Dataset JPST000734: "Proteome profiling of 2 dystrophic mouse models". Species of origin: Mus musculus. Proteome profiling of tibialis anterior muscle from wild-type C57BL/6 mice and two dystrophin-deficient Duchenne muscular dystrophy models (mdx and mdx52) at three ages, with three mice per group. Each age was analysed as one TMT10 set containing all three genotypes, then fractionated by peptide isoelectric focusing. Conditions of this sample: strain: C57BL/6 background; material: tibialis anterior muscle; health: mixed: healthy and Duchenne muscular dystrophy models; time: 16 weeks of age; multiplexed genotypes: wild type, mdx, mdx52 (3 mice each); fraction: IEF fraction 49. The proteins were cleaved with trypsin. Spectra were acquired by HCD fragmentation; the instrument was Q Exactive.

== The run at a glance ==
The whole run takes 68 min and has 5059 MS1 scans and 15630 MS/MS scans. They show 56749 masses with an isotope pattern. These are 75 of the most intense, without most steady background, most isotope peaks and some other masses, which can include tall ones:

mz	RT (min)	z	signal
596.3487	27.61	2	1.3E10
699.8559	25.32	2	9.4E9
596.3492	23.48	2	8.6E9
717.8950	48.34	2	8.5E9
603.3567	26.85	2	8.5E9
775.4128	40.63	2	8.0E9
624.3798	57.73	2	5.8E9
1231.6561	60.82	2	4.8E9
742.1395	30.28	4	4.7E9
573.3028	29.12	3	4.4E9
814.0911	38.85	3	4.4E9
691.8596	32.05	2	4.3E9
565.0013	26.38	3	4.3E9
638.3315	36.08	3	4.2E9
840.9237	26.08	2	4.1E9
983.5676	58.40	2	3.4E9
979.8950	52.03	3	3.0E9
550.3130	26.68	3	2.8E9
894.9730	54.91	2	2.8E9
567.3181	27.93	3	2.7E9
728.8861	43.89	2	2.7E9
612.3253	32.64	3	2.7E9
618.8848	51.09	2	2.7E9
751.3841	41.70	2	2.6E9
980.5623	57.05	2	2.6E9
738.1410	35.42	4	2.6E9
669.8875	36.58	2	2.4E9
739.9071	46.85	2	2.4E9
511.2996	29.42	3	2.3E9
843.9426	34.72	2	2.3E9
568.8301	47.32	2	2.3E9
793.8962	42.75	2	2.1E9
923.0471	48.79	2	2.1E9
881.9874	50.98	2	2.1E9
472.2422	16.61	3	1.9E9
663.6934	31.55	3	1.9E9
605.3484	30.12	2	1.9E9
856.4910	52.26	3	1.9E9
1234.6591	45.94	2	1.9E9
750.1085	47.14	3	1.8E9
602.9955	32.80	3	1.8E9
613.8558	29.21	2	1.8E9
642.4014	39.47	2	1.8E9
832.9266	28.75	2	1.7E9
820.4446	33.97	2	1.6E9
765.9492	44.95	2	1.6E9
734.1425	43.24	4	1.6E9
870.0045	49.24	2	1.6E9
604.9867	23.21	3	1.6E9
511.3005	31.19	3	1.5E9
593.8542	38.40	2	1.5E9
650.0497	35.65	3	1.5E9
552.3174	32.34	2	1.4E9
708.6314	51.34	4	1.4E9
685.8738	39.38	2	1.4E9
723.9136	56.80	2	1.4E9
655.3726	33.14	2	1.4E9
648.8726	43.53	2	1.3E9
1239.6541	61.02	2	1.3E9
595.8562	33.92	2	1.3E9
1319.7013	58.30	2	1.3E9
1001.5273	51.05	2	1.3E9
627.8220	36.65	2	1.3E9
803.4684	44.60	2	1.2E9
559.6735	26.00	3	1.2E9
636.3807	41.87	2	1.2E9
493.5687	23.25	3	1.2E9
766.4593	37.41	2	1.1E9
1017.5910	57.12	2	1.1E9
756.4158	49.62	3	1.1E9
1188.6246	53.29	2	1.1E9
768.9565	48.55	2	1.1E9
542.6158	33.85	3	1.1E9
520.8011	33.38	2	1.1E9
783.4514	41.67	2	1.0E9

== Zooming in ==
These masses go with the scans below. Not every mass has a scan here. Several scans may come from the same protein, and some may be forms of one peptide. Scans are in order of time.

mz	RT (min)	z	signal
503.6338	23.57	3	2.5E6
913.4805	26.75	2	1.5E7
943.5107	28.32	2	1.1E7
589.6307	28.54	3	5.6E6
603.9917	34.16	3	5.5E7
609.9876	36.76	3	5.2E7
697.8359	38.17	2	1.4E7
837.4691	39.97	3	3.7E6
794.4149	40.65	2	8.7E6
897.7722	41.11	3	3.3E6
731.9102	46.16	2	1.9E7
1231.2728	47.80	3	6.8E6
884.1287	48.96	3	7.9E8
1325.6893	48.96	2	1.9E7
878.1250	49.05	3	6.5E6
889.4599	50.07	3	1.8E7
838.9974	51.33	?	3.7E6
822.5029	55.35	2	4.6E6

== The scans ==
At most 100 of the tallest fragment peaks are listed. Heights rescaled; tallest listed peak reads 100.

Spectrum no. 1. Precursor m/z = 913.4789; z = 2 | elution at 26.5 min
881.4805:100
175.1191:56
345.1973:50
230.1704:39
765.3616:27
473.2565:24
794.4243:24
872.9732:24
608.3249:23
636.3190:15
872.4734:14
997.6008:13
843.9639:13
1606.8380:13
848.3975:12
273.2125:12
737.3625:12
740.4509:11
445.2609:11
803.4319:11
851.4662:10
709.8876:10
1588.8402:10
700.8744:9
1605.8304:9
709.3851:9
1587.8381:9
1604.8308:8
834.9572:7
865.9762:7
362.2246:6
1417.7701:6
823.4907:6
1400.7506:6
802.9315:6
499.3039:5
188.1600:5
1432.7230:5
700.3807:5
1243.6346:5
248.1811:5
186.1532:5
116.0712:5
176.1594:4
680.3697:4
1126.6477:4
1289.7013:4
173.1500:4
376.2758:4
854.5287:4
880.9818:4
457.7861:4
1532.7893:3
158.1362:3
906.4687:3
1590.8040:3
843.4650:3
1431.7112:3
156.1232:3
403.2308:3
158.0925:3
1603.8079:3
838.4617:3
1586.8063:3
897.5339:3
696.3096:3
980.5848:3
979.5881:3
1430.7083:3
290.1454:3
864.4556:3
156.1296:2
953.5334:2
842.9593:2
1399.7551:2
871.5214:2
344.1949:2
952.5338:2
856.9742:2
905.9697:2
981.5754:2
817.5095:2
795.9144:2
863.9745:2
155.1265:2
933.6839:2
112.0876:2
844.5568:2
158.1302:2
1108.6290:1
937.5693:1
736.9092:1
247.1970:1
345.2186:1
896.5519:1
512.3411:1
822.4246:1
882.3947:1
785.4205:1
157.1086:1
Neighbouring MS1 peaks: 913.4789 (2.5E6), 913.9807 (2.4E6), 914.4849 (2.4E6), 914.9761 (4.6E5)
Suggested sequence: [+229.1629]-DQYEM[+15.9949]PGK[+229.1629]LDR
Confidence: 99%
Peak labels:
imm. R-17: 112.0876
y_1-18: 157.1086
y_1-17: 158.0925
y_1: 175.1191
tag ion: 230.1704
y_2: 290.1454
b_1: 345.1973
y_3: 403.2308
a_2: 445.2609
y_6^2: 457.7861
b_2: 473.2565
int. PGK[+229.1629]: 512.3411
a_3: 608.3249
b_3: 636.3190
a_4: 737.3625
int. PGK[+229.1629]LD: 740.4509
b_4: 765.3616
y_5: 817.5095
b_5-64: 848.3975
precursor-64^2: 881.4805
y_6-18: 896.5519
y_6-17: 897.5339
y_7-64: 997.6008
y_8-64: 1126.6477
y_9-64: 1289.7013
y_10-64: 1417.7701
b_10-64: 1587.8381
b_10-64+i: 1588.8402

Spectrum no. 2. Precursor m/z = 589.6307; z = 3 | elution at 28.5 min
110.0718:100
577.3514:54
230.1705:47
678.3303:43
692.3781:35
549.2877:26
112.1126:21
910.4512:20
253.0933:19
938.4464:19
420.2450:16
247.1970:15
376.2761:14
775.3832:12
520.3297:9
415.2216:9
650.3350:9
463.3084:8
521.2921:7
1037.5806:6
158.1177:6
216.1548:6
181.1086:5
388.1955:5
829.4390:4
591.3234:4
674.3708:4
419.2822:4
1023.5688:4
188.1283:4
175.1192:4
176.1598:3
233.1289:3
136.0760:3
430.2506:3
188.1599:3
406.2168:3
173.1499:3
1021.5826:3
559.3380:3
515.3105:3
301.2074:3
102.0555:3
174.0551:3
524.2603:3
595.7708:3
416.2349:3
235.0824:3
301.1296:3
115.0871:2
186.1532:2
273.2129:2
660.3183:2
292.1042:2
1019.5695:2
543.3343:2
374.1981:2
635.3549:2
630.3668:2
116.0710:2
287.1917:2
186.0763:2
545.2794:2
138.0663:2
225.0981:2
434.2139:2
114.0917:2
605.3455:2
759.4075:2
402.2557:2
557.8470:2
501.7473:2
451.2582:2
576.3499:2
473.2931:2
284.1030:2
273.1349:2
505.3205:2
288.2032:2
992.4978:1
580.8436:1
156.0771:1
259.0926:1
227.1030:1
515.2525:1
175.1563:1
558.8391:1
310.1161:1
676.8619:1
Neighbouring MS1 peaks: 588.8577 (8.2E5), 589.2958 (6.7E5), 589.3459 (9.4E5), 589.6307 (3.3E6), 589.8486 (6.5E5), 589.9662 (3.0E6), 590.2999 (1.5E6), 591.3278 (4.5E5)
Suggested sequence: [+229.1629]-W[+3.9949]EEPYHDGGSK[+229.1629]
Confidence: 90%
Peak labels:
imm. E: 102.0555
imm. H: 110.0718
imm. Y: 136.0760
int. HD-28: 225.0981
int. EP: 227.1030
tag ion: 230.1705
int. HD: 253.0933
int. EE: 259.0926
int. YH-28: 273.1349
int. YH: 301.1296
int. HDG: 310.1161
y_1: 376.2761
y_6-18^2: 406.2168
y_6^2: 415.2216
b_1: 420.2450
y_2: 463.3084
y_3: 520.3297
a_2: 521.2921
y_8^2: 545.2794
b_2: 549.2877
y_4-18: 559.3380
y_4: 577.3514
b_7^2: 595.7708
a_3: 650.3350
b_3-18: 660.3183
y_5-18: 674.3708
b_3: 678.3303
y_5: 692.3781
b_4: 775.3832
y_6: 829.4390
a_5: 910.4512
b_5: 938.4464
y_7: 992.4978

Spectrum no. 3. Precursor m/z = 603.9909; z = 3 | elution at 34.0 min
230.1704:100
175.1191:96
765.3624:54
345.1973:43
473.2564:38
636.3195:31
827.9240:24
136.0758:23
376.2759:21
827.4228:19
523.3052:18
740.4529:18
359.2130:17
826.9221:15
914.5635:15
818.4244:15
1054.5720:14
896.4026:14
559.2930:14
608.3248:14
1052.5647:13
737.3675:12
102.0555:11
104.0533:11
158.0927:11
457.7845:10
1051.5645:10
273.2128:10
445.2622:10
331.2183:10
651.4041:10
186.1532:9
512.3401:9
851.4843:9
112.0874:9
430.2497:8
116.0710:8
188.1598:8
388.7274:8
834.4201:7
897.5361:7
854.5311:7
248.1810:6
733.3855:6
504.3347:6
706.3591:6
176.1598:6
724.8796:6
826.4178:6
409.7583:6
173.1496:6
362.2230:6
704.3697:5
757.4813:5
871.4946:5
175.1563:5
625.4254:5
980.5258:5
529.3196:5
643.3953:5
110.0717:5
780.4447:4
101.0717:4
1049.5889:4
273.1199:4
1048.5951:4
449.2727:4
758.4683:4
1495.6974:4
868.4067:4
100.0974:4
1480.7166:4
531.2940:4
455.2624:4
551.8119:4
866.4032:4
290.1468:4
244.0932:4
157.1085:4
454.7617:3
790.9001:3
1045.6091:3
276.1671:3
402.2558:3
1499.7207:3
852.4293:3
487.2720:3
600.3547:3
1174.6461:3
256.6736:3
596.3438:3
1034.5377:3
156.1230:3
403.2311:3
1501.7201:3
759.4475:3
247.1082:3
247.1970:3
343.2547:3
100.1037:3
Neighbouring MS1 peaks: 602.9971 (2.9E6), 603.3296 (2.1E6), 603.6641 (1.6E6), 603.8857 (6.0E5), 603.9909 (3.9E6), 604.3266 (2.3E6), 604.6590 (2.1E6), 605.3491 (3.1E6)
Relative to scan 1, the neutral mass is about 15.99 Da lighter. Shared peaks include that scan's b_1, b_2, b_3, b_4, y_1, y_2, y_3 and y_6^2.
Suggested sequence: [+229.1629]-DQYEMPGK[+229.1629]LDR
Confidence: 99%
Peak labels:
imm. Q: 101.0717
imm. E: 102.0555
imm. M: 104.0533
imm. R-17: 112.0874
imm. Y: 136.0758
y_1-18: 157.1085
y_1-17: 158.0927
y_1: 175.1191
tag ion: 230.1704
y_2-17: 273.1199
y_2: 290.1468
b_1: 345.1973
y_3: 403.2311
a_2: 445.2622
y_6-17^2: 449.2727
y_6^2: 457.7845
b_2: 473.2564
int. PGK[+229.1629]: 512.3401
y_7^2: 523.3052
a_3: 608.3248
int. PGK[+229.1629]L: 625.4254
b_3: 636.3195
int. GK[+229.1629]LD: 643.3953
b_8^2: 704.3697
y_10-17^2: 724.8796
y_10^2: 733.3855
a_4: 737.3675
int. PGK[+229.1629]LD: 740.4529
b_4: 765.3624
b_10^2: 818.4244
a_5: 868.4067
b_5: 896.4026
y_6-17: 897.5361
y_6: 914.5635
y_7: 1045.6091
y_8: 1174.6461

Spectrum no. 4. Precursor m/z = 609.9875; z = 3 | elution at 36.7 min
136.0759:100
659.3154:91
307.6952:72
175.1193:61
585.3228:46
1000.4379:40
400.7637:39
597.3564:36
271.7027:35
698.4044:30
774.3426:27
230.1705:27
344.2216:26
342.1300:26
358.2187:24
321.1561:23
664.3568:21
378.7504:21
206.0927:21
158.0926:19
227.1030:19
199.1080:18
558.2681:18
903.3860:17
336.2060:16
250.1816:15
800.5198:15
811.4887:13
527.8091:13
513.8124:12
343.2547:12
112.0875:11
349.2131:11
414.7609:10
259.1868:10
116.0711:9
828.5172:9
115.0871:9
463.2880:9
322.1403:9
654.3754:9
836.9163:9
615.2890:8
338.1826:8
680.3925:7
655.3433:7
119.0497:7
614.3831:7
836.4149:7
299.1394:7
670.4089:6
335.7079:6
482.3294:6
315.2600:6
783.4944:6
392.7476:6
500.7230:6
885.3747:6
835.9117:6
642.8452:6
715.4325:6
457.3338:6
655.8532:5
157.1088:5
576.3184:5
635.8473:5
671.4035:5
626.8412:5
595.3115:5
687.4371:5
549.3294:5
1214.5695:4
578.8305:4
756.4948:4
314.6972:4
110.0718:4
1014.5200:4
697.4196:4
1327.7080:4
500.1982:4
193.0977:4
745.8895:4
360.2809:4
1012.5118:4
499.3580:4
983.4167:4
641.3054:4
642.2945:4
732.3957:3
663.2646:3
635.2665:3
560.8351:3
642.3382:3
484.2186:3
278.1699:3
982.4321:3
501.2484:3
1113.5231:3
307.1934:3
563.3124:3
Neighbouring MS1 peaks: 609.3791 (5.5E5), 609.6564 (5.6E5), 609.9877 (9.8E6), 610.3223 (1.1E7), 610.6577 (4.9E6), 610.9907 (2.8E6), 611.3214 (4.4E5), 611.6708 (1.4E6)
Suggested sequence: [+229.1629]-IRDTLPEDTGYYR
Confidence: 99%
Peak labels:
imm. R-17: 112.0875
imm. Y: 136.0759
y_1-18: 157.1088
y_1-17: 158.0926
y_1: 175.1193
int. PE-28: 199.1080
int. PE: 227.1030
tag ion: 230.1705
b_2^2: 250.1816
b_3^2: 307.6952
a_1: 315.2600
y_2-17: 321.1561
int. TGY: 322.1403
y_2: 338.1826
int. PED: 342.1300
b_1: 343.2547
b_4-18^2: 349.2131
b_4^2: 358.2187
b_5^2: 414.7609
b_6^2: 463.2880
b_2-17: 482.3294
y_3-17: 484.2186
b_2: 499.3580
int. PEDTG: 500.1982
y_8^2: 500.7230
y_3: 501.2484
b_7^2: 527.8091
y_4: 558.2681
b_8-18^2: 576.3184
b_8^2: 585.3228
b_3-17: 597.3564
b_3: 614.3831
b_9-18^2: 626.8412
b_9^2: 635.8473
y_5-18: 641.3054
y_5-17: 642.2945
y_5: 659.3154
int. PEDTGY: 663.2646
b_10^2: 664.3568
a_4: 687.4371
b_4-18: 697.4196
b_4-17: 698.4044
b_4: 715.4325
b_11^2: 745.8895
y_6: 774.3426
a_5: 800.5198
b_5-17: 811.4887
b_5: 828.5172
y_7-18: 885.3747
y_7: 903.3860
y_8-18: 982.4321
y_8-17: 983.4167
y_8: 1000.4379
y_9: 1113.5231
y_10: 1214.5695
b_10: 1327.7080

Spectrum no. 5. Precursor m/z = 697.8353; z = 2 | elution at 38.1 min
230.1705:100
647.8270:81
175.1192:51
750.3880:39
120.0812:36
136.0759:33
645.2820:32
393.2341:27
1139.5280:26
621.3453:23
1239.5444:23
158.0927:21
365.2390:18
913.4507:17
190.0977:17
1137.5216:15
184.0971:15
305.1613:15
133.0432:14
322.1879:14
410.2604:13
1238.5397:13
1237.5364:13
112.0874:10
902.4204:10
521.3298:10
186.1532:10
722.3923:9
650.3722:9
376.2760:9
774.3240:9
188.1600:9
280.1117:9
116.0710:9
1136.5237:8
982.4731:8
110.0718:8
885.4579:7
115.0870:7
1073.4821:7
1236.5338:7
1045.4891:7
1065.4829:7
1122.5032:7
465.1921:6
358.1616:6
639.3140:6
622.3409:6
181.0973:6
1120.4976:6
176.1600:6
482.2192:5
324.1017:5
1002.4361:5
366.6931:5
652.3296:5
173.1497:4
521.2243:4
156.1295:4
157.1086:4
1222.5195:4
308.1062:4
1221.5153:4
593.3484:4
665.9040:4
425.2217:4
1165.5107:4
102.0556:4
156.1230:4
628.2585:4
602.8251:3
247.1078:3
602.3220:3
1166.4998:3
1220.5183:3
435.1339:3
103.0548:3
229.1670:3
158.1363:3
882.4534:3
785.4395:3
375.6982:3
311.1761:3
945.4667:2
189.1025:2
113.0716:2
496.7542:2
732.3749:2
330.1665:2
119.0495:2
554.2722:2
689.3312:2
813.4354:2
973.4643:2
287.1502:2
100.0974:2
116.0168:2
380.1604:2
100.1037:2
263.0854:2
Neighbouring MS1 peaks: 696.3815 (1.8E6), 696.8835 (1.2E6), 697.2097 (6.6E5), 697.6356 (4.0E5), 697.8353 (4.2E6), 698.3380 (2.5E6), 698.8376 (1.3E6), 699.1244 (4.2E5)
Suggested sequence: [+229.1629]-YK[+100.0160]EYC[+57.0215]FR
Confidence: 90%
Peak labels:
imm. E: 102.0556
imm. R-17: 112.0874
imm. F: 120.0812
imm. C(cam): 133.0432
imm. Y: 136.0759
y_1-18: 157.1086
y_1-17: 158.0927
y_1: 175.1192
tag ion: 230.1705
y_2-17: 305.1613
y_2: 322.1879
a_1: 365.2390
b_1: 393.2341
y_3-17: 465.1921
y_3: 482.2192
int. K[+100.0160]EY: 521.2243
a_2: 593.3484
b_2: 621.3453
y_4-17: 628.2585
y_4: 645.2820
a_3: 722.3923
b_3-18: 732.3749
b_3: 750.3880
y_5: 774.3240
a_4: 885.4579
b_4: 913.4507
y_6: 1002.4361
a_5: 1045.4891
b_5: 1073.4821

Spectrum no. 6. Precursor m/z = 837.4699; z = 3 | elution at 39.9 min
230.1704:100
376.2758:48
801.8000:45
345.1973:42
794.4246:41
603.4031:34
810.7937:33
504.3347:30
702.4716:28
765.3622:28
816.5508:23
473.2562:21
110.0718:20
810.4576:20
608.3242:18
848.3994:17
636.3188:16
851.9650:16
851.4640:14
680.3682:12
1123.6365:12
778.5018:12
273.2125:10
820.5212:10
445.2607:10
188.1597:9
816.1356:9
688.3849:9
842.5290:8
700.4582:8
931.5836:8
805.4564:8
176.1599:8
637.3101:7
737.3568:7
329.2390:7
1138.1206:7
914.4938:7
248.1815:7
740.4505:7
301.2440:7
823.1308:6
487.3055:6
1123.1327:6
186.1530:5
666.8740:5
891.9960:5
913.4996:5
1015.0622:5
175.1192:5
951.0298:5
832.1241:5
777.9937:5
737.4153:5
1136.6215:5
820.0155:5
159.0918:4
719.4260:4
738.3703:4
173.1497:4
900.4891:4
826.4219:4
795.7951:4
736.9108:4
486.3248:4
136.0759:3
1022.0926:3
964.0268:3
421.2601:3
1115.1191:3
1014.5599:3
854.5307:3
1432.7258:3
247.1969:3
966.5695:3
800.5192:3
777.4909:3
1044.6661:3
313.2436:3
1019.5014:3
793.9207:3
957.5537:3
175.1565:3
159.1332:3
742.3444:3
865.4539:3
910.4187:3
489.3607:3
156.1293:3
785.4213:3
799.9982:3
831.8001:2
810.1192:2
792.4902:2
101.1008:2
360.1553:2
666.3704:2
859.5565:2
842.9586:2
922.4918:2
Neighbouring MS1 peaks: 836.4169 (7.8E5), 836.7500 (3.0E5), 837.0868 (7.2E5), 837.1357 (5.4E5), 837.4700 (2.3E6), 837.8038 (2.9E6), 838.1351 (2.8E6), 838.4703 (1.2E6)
Suggested sequence: [+229.1629]-DQYEM[+15.9949]PGK[+229.1629]LDRVVQK[+229.1629] isolated at M+1
Confidence: 40%
Lower-ranked matches: [+229.1629]-DQYEMP[+15.9949]GK[+229.1629]LDRVVQK[+229.1629] isolated at M+1 (30%); [+229.1629]-DQYEM[+15.9949]PGK[+229.1629]LDRVVQ[+0.9840]K[+229.1629] (15%)
Peak labels for the first candidate:
imm. Y: 136.0759
tag ion: 230.1704
b_1: 345.1973
y_1: 376.2758
a_2: 445.2607
b_2: 473.2562
y_2-18: 486.3248
y_6^2: 487.3055
y_2: 504.3347
y_3: 603.4031
a_3: 608.3242
b_3: 636.3188
y_4: 702.4716
int. PGK[+229.1629]LD: 740.4505
b_4: 765.3622
b_10^2: 826.4219
b_5-64: 848.3994

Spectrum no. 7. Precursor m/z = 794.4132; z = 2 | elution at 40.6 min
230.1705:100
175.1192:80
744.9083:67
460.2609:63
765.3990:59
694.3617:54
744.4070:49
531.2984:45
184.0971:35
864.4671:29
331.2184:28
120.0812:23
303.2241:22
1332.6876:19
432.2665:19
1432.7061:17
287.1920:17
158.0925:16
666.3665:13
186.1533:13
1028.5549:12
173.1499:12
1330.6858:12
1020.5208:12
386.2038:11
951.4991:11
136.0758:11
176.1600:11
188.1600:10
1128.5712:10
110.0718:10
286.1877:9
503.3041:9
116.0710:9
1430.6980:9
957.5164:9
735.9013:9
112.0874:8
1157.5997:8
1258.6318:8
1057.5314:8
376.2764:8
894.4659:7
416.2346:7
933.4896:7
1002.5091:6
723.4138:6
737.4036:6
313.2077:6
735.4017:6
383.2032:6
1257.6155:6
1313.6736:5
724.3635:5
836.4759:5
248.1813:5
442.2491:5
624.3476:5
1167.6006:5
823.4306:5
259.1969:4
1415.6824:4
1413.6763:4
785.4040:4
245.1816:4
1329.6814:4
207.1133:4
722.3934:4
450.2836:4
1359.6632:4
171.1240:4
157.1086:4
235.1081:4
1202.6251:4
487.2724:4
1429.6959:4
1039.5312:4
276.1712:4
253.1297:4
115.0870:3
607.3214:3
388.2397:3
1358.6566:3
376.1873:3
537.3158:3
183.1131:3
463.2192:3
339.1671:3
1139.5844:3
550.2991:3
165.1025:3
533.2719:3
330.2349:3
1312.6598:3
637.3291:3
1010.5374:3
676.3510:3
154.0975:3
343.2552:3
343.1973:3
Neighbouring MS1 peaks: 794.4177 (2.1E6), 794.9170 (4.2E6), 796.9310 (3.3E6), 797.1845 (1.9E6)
Suggested sequence: [+229.1629]-TEAYAVSSFK[+100.0160]R
Confidence: 90%
Peak labels:
imm. R-17: 112.0874
imm. F: 120.0812
imm. Y: 136.0758
y_1-18: 157.1086
y_1-17: 158.0925
y_1: 175.1192
int. AY-28: 207.1133
tag ion: 230.1705
int. AY: 235.1081
a_1: 303.2241
b_1: 331.2184
int. FK[+100.0160]: 376.1873
y_2-17: 386.2038
a_2: 432.2665
b_2-18: 442.2491
b_2: 460.2609
int. SFK[+100.0160]: 463.2192
a_3: 503.3041
b_3: 531.2984
y_3-17: 533.2719
y_3: 550.2991
y_4: 637.3291
a_4: 666.3665
b_4-18: 676.3510
b_4: 694.3617
y_5: 724.3635
a_5: 737.4036
b_5: 765.3990
precursor-18^2: 785.4040
y_6: 823.4306
a_6: 836.4759
b_6: 864.4671
y_7: 894.4659
b_7-18: 933.4896
b_7: 951.4991
b_8-18: 1020.5208
y_8-18: 1039.5312
y_8: 1057.5314
y_9: 1128.5712
b_9-18: 1167.6006
y_10: 1257.6155

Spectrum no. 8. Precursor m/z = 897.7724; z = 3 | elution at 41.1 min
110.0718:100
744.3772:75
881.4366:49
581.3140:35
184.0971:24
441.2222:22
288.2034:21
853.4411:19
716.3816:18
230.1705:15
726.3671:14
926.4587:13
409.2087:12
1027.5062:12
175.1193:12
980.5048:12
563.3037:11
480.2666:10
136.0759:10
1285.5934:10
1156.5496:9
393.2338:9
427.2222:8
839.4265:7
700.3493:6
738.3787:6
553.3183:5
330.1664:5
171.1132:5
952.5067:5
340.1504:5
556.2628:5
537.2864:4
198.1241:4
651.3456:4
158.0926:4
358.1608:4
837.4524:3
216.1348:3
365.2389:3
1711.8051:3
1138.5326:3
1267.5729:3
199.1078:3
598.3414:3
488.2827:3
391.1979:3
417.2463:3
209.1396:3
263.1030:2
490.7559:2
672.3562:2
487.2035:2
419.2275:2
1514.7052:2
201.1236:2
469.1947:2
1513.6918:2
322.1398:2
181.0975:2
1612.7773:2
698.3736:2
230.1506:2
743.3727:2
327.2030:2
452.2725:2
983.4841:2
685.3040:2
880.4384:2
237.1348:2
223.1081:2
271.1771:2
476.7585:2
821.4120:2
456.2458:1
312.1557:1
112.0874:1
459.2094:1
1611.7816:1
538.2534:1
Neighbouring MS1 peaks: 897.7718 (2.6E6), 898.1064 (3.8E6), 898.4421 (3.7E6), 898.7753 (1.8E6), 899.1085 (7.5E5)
Suggested sequence: [+229.1629]-YSTYHVPTK[+100.0160]EETSTSYAELR
Confidence: 90%
Peak labels:
imm. H: 110.0718
imm. R-17: 112.0874
imm. Y: 136.0759
y_1-17: 158.0926
int. PT-28: 171.1132
y_1: 175.1193
int. PT-18: 181.0975
int. PT: 199.1078
int. HV-28: 209.1396
tag ion: 230.1705
int. HV: 237.1348
y_2-17: 271.1771
y_2: 288.2034
int. TK[+100.0160]-18: 312.1557
int. SYA: 322.1398
int. TK[+100.0160]: 330.1664
int. K[+100.0160]E-18: 340.1504
int. K[+100.0160]E: 358.1608
a_1: 365.2389
b_1: 393.2338
int. PTK[+100.0160]-18: 409.2087
y_3: 417.2463
int. PTK[+100.0160]: 427.2222
b_5^2: 441.2222
a_2: 452.2725
int. TK[+100.0160]E: 459.2094
int. K[+100.0160]EE-18: 469.1947
b_2: 480.2666
int. K[+100.0160]EE: 487.2035
y_4: 488.2827
b_6^2: 490.7559
a_3: 553.3183
int. PTK[+100.0160]E: 556.2628
b_3-18: 563.3037
b_3: 581.3140
y_5: 651.3456
int. PTK[+100.0160]EE: 685.3040
a_4: 716.3816
b_4-18: 726.3671
y_6: 738.3787
b_4: 744.3772
y_7-18: 821.4120
y_7: 839.4265
a_5: 853.4411
b_5: 881.4366
y_8: 926.4587
a_6: 952.5067
b_6: 980.5048
y_9: 1027.5062
y_10-18: 1138.5326
y_10: 1156.5496
y_11-18: 1267.5729
y_11: 1285.5934
y_12: 1513.6918
y_12+i: 1514.7052
y_14: 1711.8051

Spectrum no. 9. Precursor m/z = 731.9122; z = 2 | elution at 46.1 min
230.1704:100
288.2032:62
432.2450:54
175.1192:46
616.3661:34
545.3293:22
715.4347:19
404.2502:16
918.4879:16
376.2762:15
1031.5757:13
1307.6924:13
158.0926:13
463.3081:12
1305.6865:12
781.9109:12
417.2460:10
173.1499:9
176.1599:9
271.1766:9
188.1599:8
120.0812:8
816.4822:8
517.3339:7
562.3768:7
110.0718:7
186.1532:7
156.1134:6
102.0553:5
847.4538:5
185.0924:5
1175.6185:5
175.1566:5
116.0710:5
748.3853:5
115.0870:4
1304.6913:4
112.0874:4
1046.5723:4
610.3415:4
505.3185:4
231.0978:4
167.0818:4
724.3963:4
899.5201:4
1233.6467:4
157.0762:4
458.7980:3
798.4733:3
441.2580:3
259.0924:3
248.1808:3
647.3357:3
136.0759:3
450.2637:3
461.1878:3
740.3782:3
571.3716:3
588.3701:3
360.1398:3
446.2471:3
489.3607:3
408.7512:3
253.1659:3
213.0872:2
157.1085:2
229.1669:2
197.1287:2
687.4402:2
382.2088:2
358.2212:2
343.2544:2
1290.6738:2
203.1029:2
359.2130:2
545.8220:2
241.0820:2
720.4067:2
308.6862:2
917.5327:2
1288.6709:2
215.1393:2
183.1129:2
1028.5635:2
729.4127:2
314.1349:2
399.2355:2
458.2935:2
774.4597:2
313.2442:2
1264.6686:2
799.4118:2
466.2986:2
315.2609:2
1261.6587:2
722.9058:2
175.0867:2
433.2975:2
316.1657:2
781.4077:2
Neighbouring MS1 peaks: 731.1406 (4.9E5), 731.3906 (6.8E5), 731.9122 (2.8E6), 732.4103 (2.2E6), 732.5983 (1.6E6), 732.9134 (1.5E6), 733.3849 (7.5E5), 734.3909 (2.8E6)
Suggested sequence: [+229.1629]-W[+15.9949]IAVTTEEIR
Confidence: 90%
Peak labels:
imm. E: 102.0553
imm. R-17: 112.0874
y_1-18: 157.1085
y_1-17: 158.0926
y_1: 175.1192
int. TT-18: 185.0924
int. TT: 203.1029
int. TE-18: 213.0872
tag ion: 230.1704
int. TE: 231.0978
int. EE-18: 241.0820
int. EE: 259.0924
y_2-17: 271.1766
y_2: 288.2032
int. TEE: 360.1398
y_3-18: 399.2355
a_1: 404.2502
y_3: 417.2460
b_1: 432.2450
int. TTEE: 461.1878
a_2: 517.3339
b_2: 545.3293
a_3: 588.3701
b_3: 616.3661
y_5: 647.3357
a_4: 687.4402
b_4: 715.4347
precursor-18^2: 722.9058
y_6: 748.3853
b_5-18: 798.4733
b_5: 816.4822
y_7: 847.4538
b_6-18: 899.5201
b_6: 917.5327
y_8: 918.4879
b_7-18: 1028.5635
y_9: 1031.5757
b_7: 1046.5723
b_8: 1175.6185

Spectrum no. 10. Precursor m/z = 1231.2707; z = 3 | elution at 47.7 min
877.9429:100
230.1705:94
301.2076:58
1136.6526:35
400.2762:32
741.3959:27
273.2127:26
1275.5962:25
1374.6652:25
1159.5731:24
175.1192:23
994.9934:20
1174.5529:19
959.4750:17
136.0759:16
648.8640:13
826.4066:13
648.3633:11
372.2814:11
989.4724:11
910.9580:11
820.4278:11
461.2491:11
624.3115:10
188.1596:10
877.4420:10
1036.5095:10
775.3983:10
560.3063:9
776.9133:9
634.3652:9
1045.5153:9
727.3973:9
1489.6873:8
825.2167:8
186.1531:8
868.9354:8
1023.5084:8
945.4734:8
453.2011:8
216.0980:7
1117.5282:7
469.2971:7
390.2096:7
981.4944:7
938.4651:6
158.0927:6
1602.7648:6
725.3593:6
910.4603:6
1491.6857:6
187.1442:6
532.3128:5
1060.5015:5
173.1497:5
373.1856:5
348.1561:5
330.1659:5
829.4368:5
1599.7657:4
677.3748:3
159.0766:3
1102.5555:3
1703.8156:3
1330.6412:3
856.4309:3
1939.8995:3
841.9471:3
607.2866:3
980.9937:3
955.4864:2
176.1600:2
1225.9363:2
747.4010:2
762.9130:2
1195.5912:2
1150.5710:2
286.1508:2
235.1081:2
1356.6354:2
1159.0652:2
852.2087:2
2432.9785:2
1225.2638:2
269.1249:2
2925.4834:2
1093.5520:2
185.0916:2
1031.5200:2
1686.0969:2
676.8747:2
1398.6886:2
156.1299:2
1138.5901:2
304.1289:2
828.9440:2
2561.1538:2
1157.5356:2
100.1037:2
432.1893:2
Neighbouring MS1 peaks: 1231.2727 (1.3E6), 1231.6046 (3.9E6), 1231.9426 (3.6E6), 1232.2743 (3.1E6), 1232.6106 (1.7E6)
Suggested sequence: [+229.1629]-AVC[+57.0215]TNYK[+229.1629]GEASDYATLDVTGGAYTTYASQR
Confidence: 99%
Peak labels:
imm. Y: 136.0759
y_1-17: 158.0927
int. AS: 159.0766
y_1: 175.1192
int. TN: 216.0980
tag ion: 230.1705
int. YA: 235.1081
a_1: 273.2127
y_2-17: 286.1508
b_1: 301.2076
int. TLD: 330.1659
a_2: 372.2814
y_3-17: 373.1856
y_3: 390.2096
b_2: 400.2762
y_4: 461.2491
a_3: 532.3128
b_3: 560.3063
y_5-17: 607.2866
y_5: 624.3115
b_7^2: 648.3633
b_7^2+i: 648.8640
b_8^2: 676.8747
b_8^2+i: 677.3748
y_6: 725.3593
b_9^2: 741.3959
a_5: 747.4010
b_5: 775.3983
b_10^2: 776.9133
b_11^2: 820.4278
y_7: 826.4066
b_12-18^2: 868.9354
b_12^2: 877.9429
a_6: 910.4603
b_6: 938.4651
b_13^2: 959.4750
y_8: 989.4724
b_14^2: 994.9934
b_15-18^2: 1036.5095
b_15^2: 1045.5153
y_9: 1060.5015
b_16-17^2: 1093.5520
y_10: 1117.5282
b_17-18^2: 1150.5710
b_17^2: 1159.5731
y_11: 1174.5529
precursor-18^3: 1225.2638
y_12: 1275.5962
y_13: 1374.6652
y_14: 1489.6873
y_15: 1602.7648
y_16: 1703.8156

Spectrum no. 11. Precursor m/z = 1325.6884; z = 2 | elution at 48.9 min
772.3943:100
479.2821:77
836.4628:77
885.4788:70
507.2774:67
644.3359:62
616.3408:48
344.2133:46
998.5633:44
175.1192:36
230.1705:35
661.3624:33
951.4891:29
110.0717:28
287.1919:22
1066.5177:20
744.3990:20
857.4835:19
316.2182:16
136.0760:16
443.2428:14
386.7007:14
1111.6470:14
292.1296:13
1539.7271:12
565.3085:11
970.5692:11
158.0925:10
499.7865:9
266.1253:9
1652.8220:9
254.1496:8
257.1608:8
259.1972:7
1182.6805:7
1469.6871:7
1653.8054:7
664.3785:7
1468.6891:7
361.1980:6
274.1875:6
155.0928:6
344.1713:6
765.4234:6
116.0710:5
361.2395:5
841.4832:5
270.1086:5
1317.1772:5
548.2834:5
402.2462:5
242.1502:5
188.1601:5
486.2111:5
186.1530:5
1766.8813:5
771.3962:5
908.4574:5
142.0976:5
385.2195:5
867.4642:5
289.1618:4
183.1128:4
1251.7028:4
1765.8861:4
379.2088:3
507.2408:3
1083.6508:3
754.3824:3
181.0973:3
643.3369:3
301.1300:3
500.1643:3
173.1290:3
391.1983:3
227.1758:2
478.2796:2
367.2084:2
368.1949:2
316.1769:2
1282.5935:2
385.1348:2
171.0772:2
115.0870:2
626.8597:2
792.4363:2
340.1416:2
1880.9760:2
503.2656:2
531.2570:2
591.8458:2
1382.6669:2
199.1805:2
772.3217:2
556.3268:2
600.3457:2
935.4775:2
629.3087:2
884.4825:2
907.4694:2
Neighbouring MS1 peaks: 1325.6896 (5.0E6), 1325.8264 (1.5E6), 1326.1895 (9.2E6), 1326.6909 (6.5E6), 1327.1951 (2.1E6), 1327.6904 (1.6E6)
Suggested sequence: [+229.1629]-GGYHQLIIASVTDDDATVYQVR
Confidence: 99%
Peak labels:
imm. H: 110.0717
imm. Y: 136.0760
y_1-17: 158.0925
y_1: 175.1192
int. LI-28: 199.1805
int. LI: 227.1758
tag ion: 230.1705
int. QL: 242.1502
y_2-17: 257.1608
a_1: 259.1972
int. HQ: 266.1253
y_2: 274.1875
b_1: 287.1919
int. YQ: 292.1296
int. YH: 301.1300
a_2: 316.2182
b_2: 344.2133
int. HQL: 379.2088
y_3-17: 385.2195
int. VYQ: 391.1983
y_3: 402.2462
a_3: 479.2821
int. GYHQ: 486.2111
b_3: 507.2774
y_4-17: 548.2834
y_4: 565.3085
a_4: 616.3408
b_4: 644.3359
y_5: 664.3785
a_5: 744.3990
b_5-18: 754.3824
y_6: 765.4234
b_5: 772.3943
y_7: 836.4628
a_6: 857.4835
b_6-18: 867.4642
b_6: 885.4788
y_8: 951.4891
a_7: 970.5692
b_7: 998.5633
y_9: 1066.5177
a_8: 1083.6508
b_8: 1111.6470
b_9: 1182.6805
b_10-18: 1251.7028
y_11: 1282.5935
precursor-17^2: 1317.1772
y_13: 1468.6891
y_13+i: 1469.6871
y_14: 1539.7271
y_15: 1652.8220
y_16: 1765.8861
y_16+i: 1766.8813

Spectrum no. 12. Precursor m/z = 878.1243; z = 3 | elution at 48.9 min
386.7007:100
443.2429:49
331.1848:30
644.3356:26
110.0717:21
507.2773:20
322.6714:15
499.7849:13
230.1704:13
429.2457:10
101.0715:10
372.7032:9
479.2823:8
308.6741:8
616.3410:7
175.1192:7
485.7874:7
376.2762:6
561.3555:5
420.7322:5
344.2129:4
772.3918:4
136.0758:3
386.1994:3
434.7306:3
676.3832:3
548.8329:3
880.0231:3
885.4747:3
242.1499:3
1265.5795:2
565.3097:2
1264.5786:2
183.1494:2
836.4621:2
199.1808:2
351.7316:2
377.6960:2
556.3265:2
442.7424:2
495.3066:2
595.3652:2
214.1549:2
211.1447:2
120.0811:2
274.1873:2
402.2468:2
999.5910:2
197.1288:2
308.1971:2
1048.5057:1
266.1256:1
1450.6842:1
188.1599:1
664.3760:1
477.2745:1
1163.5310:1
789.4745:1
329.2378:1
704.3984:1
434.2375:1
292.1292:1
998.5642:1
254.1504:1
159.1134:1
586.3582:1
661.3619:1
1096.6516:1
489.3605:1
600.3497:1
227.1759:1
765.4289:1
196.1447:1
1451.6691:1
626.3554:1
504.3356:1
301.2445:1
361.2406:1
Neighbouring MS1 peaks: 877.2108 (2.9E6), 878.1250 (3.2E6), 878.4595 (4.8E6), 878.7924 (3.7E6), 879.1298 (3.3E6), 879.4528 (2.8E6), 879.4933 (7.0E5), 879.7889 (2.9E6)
Suggested sequence: [+229.1629]-GGYHQLIIASVTDD[-18.0106]DATVYQVR
Confidence: 40%
Lower-ranked matches: [+229.1629]-GGYHQLIIASVTDDD[-18.0106]ATVYQVR (40%); [+229.1629]-GGYHQLIIASVTD[-18.0106]DDATVYQVR (10%)
Same sequence; the site is what is uncertain.
Peak labels for the first candidate:
imm. Q: 101.0715
imm. H: 110.0717
imm. Y: 136.0758
y_1: 175.1192
int. LI-28: 199.1808
int. QL-28: 214.1549
int. LI: 227.1759
tag ion: 230.1704
int. QL: 242.1499
int. HQ: 266.1256
y_2: 274.1873
int. YQ: 292.1292
b_4^2: 322.6714
b_2: 344.2129
b_5-18^2: 377.6960
b_5^2: 386.7007
y_3: 402.2468
b_6-18^2: 434.2375
b_6-17^2: 434.7306
b_6^2: 443.2429
a_3: 479.2823
b_7^2: 499.7849
b_3: 507.2773
b_8^2: 556.3265
y_4: 565.3097
a_4: 616.3410
b_10-18^2: 626.3554
b_4: 644.3356
y_5: 664.3760
b_11-17^2: 676.3832
y_6: 765.4289
b_5: 772.3918
y_7: 836.4621
b_6: 885.4747
b_7: 998.5642
y_9: 1048.5057
y_10: 1163.5310
y_11: 1264.5786
y_11+i: 1265.5795
y_13: 1450.6842

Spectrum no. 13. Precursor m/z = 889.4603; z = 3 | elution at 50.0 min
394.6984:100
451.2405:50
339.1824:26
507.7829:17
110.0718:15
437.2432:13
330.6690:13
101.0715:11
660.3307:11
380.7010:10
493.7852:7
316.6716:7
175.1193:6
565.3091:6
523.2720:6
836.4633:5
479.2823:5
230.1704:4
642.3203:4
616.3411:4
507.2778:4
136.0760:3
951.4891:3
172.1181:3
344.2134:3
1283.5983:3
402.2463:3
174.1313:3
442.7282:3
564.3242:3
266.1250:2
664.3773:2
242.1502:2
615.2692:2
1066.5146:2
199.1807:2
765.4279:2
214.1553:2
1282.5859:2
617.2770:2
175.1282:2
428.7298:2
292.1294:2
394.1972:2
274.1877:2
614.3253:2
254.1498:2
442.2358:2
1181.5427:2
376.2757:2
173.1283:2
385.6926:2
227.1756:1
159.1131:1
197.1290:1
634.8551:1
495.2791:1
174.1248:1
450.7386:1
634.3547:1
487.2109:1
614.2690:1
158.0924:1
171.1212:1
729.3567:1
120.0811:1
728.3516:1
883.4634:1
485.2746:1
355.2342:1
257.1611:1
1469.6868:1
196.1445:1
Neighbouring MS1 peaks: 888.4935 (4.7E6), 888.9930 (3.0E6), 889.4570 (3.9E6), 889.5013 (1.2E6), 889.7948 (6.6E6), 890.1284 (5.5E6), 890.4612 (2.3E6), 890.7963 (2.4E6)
Relative to scan 11, the neutral mass is about 16.00 Da heavier. Shared peaks include that scan's y_3, y_4, y_5, y_6, y_7, y_8, y_9 and y_11. Shifted by that mass: that scan's b_4 to 660.3307.
Suggested sequence: [+229.1629]-GGYH[+15.9949]QLIIASVTDDDATVYQVR
Confidence: 70%
Peak labels:
imm. Q: 101.0715
imm. H: 110.0718
imm. Y: 136.0760
y_1-17: 158.0924
y_1: 175.1193
int. LI-28: 199.1807
int. QL-28: 214.1553
int. LI: 227.1756
tag ion: 230.1704
int. QL: 242.1502
y_2-17: 257.1611
y_2: 274.1877
int. YQ: 292.1294
b_4^2: 330.6690
b_2: 344.2134
int. QLI: 355.2342
b_5-18^2: 385.6926
b_5^2: 394.6984
y_3: 402.2463
b_6-18^2: 442.2358
b_6-17^2: 442.7282
b_6^2: 451.2405
a_3: 479.2823
b_3: 507.2778
b_7^2: 507.7829
b_8^2: 564.3242
y_4: 565.3091
b_10-18^2: 634.3547
b_10-18^2+i: 634.8551
b_4-18: 642.3203
b_4: 660.3307
y_5: 664.3773
y_6: 765.4279
y_7: 836.4633
y_8: 951.4891
y_9: 1066.5146
y_10: 1181.5427
y_11: 1282.5859
y_11+i: 1283.5983

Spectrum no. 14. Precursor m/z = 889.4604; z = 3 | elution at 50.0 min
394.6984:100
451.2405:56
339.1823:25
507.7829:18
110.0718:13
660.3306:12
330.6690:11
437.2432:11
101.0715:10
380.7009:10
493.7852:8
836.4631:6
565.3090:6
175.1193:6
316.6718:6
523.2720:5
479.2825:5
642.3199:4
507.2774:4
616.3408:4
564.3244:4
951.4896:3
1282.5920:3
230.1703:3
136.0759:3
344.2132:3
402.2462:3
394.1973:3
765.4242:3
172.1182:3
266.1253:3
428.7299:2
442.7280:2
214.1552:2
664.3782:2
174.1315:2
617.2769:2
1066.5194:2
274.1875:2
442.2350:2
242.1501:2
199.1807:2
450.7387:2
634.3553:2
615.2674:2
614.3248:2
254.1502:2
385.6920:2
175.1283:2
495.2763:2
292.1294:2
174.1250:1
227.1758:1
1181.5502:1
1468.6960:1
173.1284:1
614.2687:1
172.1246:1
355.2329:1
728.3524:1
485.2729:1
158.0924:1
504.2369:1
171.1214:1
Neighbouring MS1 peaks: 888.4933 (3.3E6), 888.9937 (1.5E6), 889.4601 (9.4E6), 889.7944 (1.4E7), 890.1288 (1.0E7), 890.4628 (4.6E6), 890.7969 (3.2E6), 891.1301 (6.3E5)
Against scan 11, this peptide measures about 16.00 Da heavier. Recurring here: scan 11's y_4, y_5, y_6, y_7, y_8, y_9, y_11 and y_13. Shifted by that mass: scan 11's b_4 to 660.3306.
Suggested sequence: [+229.1629]-GGYH[+15.9949]QLIIASVTDDDATVYQVR
Confidence: 75%
Peak labels:
imm. Q: 101.0715
imm. H: 110.0718
imm. Y: 136.0759
y_1-17: 158.0924
y_1: 175.1193
int. LI-28: 199.1807
int. QL-28: 214.1552
int. LI: 227.1758
tag ion: 230.1703
int. QL: 242.1501
y_2: 274.1875
int. YQ: 292.1294
b_4^2: 330.6690
b_2: 344.2132
int. QLI: 355.2329
b_5-18^2: 385.6920
b_5^2: 394.6984
y_3: 402.2462
b_6-18^2: 442.2350
b_6-17^2: 442.7280
b_6^2: 451.2405
a_3: 479.2825
b_3: 507.2774
b_7^2: 507.7829
b_8^2: 564.3244
y_4: 565.3090
b_10-18^2: 634.3553
b_4-18: 642.3199
b_4: 660.3306
y_5: 664.3782
y_6: 765.4242
y_7: 836.4631
y_8: 951.4896
y_9: 1066.5194
y_10: 1181.5502
y_11: 1282.5920
y_13: 1468.6960

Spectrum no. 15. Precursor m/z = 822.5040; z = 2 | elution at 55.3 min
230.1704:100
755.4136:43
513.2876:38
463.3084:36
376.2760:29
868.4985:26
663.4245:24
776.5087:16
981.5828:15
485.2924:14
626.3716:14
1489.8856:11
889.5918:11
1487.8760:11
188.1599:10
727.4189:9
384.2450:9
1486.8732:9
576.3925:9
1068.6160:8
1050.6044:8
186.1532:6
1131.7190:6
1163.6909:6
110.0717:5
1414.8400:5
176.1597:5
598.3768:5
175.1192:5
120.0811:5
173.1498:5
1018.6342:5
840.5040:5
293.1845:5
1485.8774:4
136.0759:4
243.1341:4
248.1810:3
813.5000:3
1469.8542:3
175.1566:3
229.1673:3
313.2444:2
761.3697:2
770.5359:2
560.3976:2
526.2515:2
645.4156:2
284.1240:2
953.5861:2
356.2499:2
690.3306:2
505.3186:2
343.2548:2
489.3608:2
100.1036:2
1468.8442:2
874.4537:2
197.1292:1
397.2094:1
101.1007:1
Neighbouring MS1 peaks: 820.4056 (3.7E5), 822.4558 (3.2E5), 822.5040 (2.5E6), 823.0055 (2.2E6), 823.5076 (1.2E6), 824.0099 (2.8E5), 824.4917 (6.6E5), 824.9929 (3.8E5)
Suggested sequence: [+229.1629]-PGELEILSISK[+229.1629]
Confidence: 99%
Peak labels:
tag ion: 230.1704
int. EL: 243.1341
a_2: 356.2499
y_1: 376.2760
b_2: 384.2450
y_2: 463.3084
a_3: 485.2924
b_3: 513.2876
y_3: 576.3925
a_4: 598.3768
b_4: 626.3716
y_4-18: 645.4156
y_4: 663.4245
a_5: 727.4189
b_5: 755.4136
y_5: 776.5087
precursor-18^2: 813.5000
a_6: 840.5040
b_6: 868.4985
y_6: 889.5918
a_7: 953.5861
b_7: 981.5828
y_7: 1018.6342
b_8-18: 1050.6044
b_8: 1068.6160
y_8: 1131.7190
b_9-18: 1163.6909

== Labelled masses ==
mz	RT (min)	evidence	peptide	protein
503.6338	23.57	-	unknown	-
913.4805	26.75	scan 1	[+229.1629]-DQYEM[+15.9949]PGK[+229.1629]LDR	Ttn
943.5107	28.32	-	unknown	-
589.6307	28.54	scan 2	[+229.1629]-W[+3.9949]EEPYHDGGSK[+229.1629]	Ttn
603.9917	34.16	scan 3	[+229.1629]-DQYEMPGK[+229.1629]LDR	Ttn
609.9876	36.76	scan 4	[+229.1629]-IRDTLPEDTGYYR	Ttn
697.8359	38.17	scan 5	[+229.1629]-YK[+100.0160]EYC[+57.0215]FR	Ttn
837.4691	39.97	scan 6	[+229.1629]-DQYEM[+15.9949]PGK[+229.1629]LDRVVQK[+229.1629] isolated at M+1 (modification uncertain)	Ttn
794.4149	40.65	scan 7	[+229.1629]-TEAYAVSSFK[+100.0160]R	Ttn
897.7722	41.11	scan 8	[+229.1629]-YSTYHVPTK[+100.0160]EETSTSYAELR	Ttn
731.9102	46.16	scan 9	[+229.1629]-W[+15.9949]IAVTTEEIR	Ttn
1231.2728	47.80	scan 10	[+229.1629]-AVC[+57.0215]TNYK[+229.1629]GEASDYATLDVTGGAYTTYASQR	Ttn
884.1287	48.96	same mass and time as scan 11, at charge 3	[+229.1629]-GGYHQLIIASVTDDDATVYQVR	Ttn
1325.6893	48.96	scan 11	[+229.1629]-GGYHQLIIASVTDDDATVYQVR	Ttn
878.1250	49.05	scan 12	[+229.1629]-GGYHQLIIASVTDD[-18.0106]DATVYQVR (site uncertain)	Ttn
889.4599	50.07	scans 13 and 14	[+229.1629]-GGYH[+15.9949]QLIIASVTDDDATVYQVR (uncertain)	Ttn, if the peptide is right
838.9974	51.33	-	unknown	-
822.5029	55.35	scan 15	[+229.1629]-PGELEILSISK[+229.1629]	Ttn

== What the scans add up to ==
- Scans 1, 2, 3, 4, 5, 6, 7, 8, 9, 10, 11, 12 and 15: 11 peptides of Titin (Ttn, A2ASS6). These scans cover residues 30597-30603, 30650-30660, 32223-32233, 32660-32669, 32771-32792, 33643-33655, 33796-33810, 33949-33968, 34235-34264 and 34280-34290 of its 35213 residues. Scans 13 and 14 may belong here too.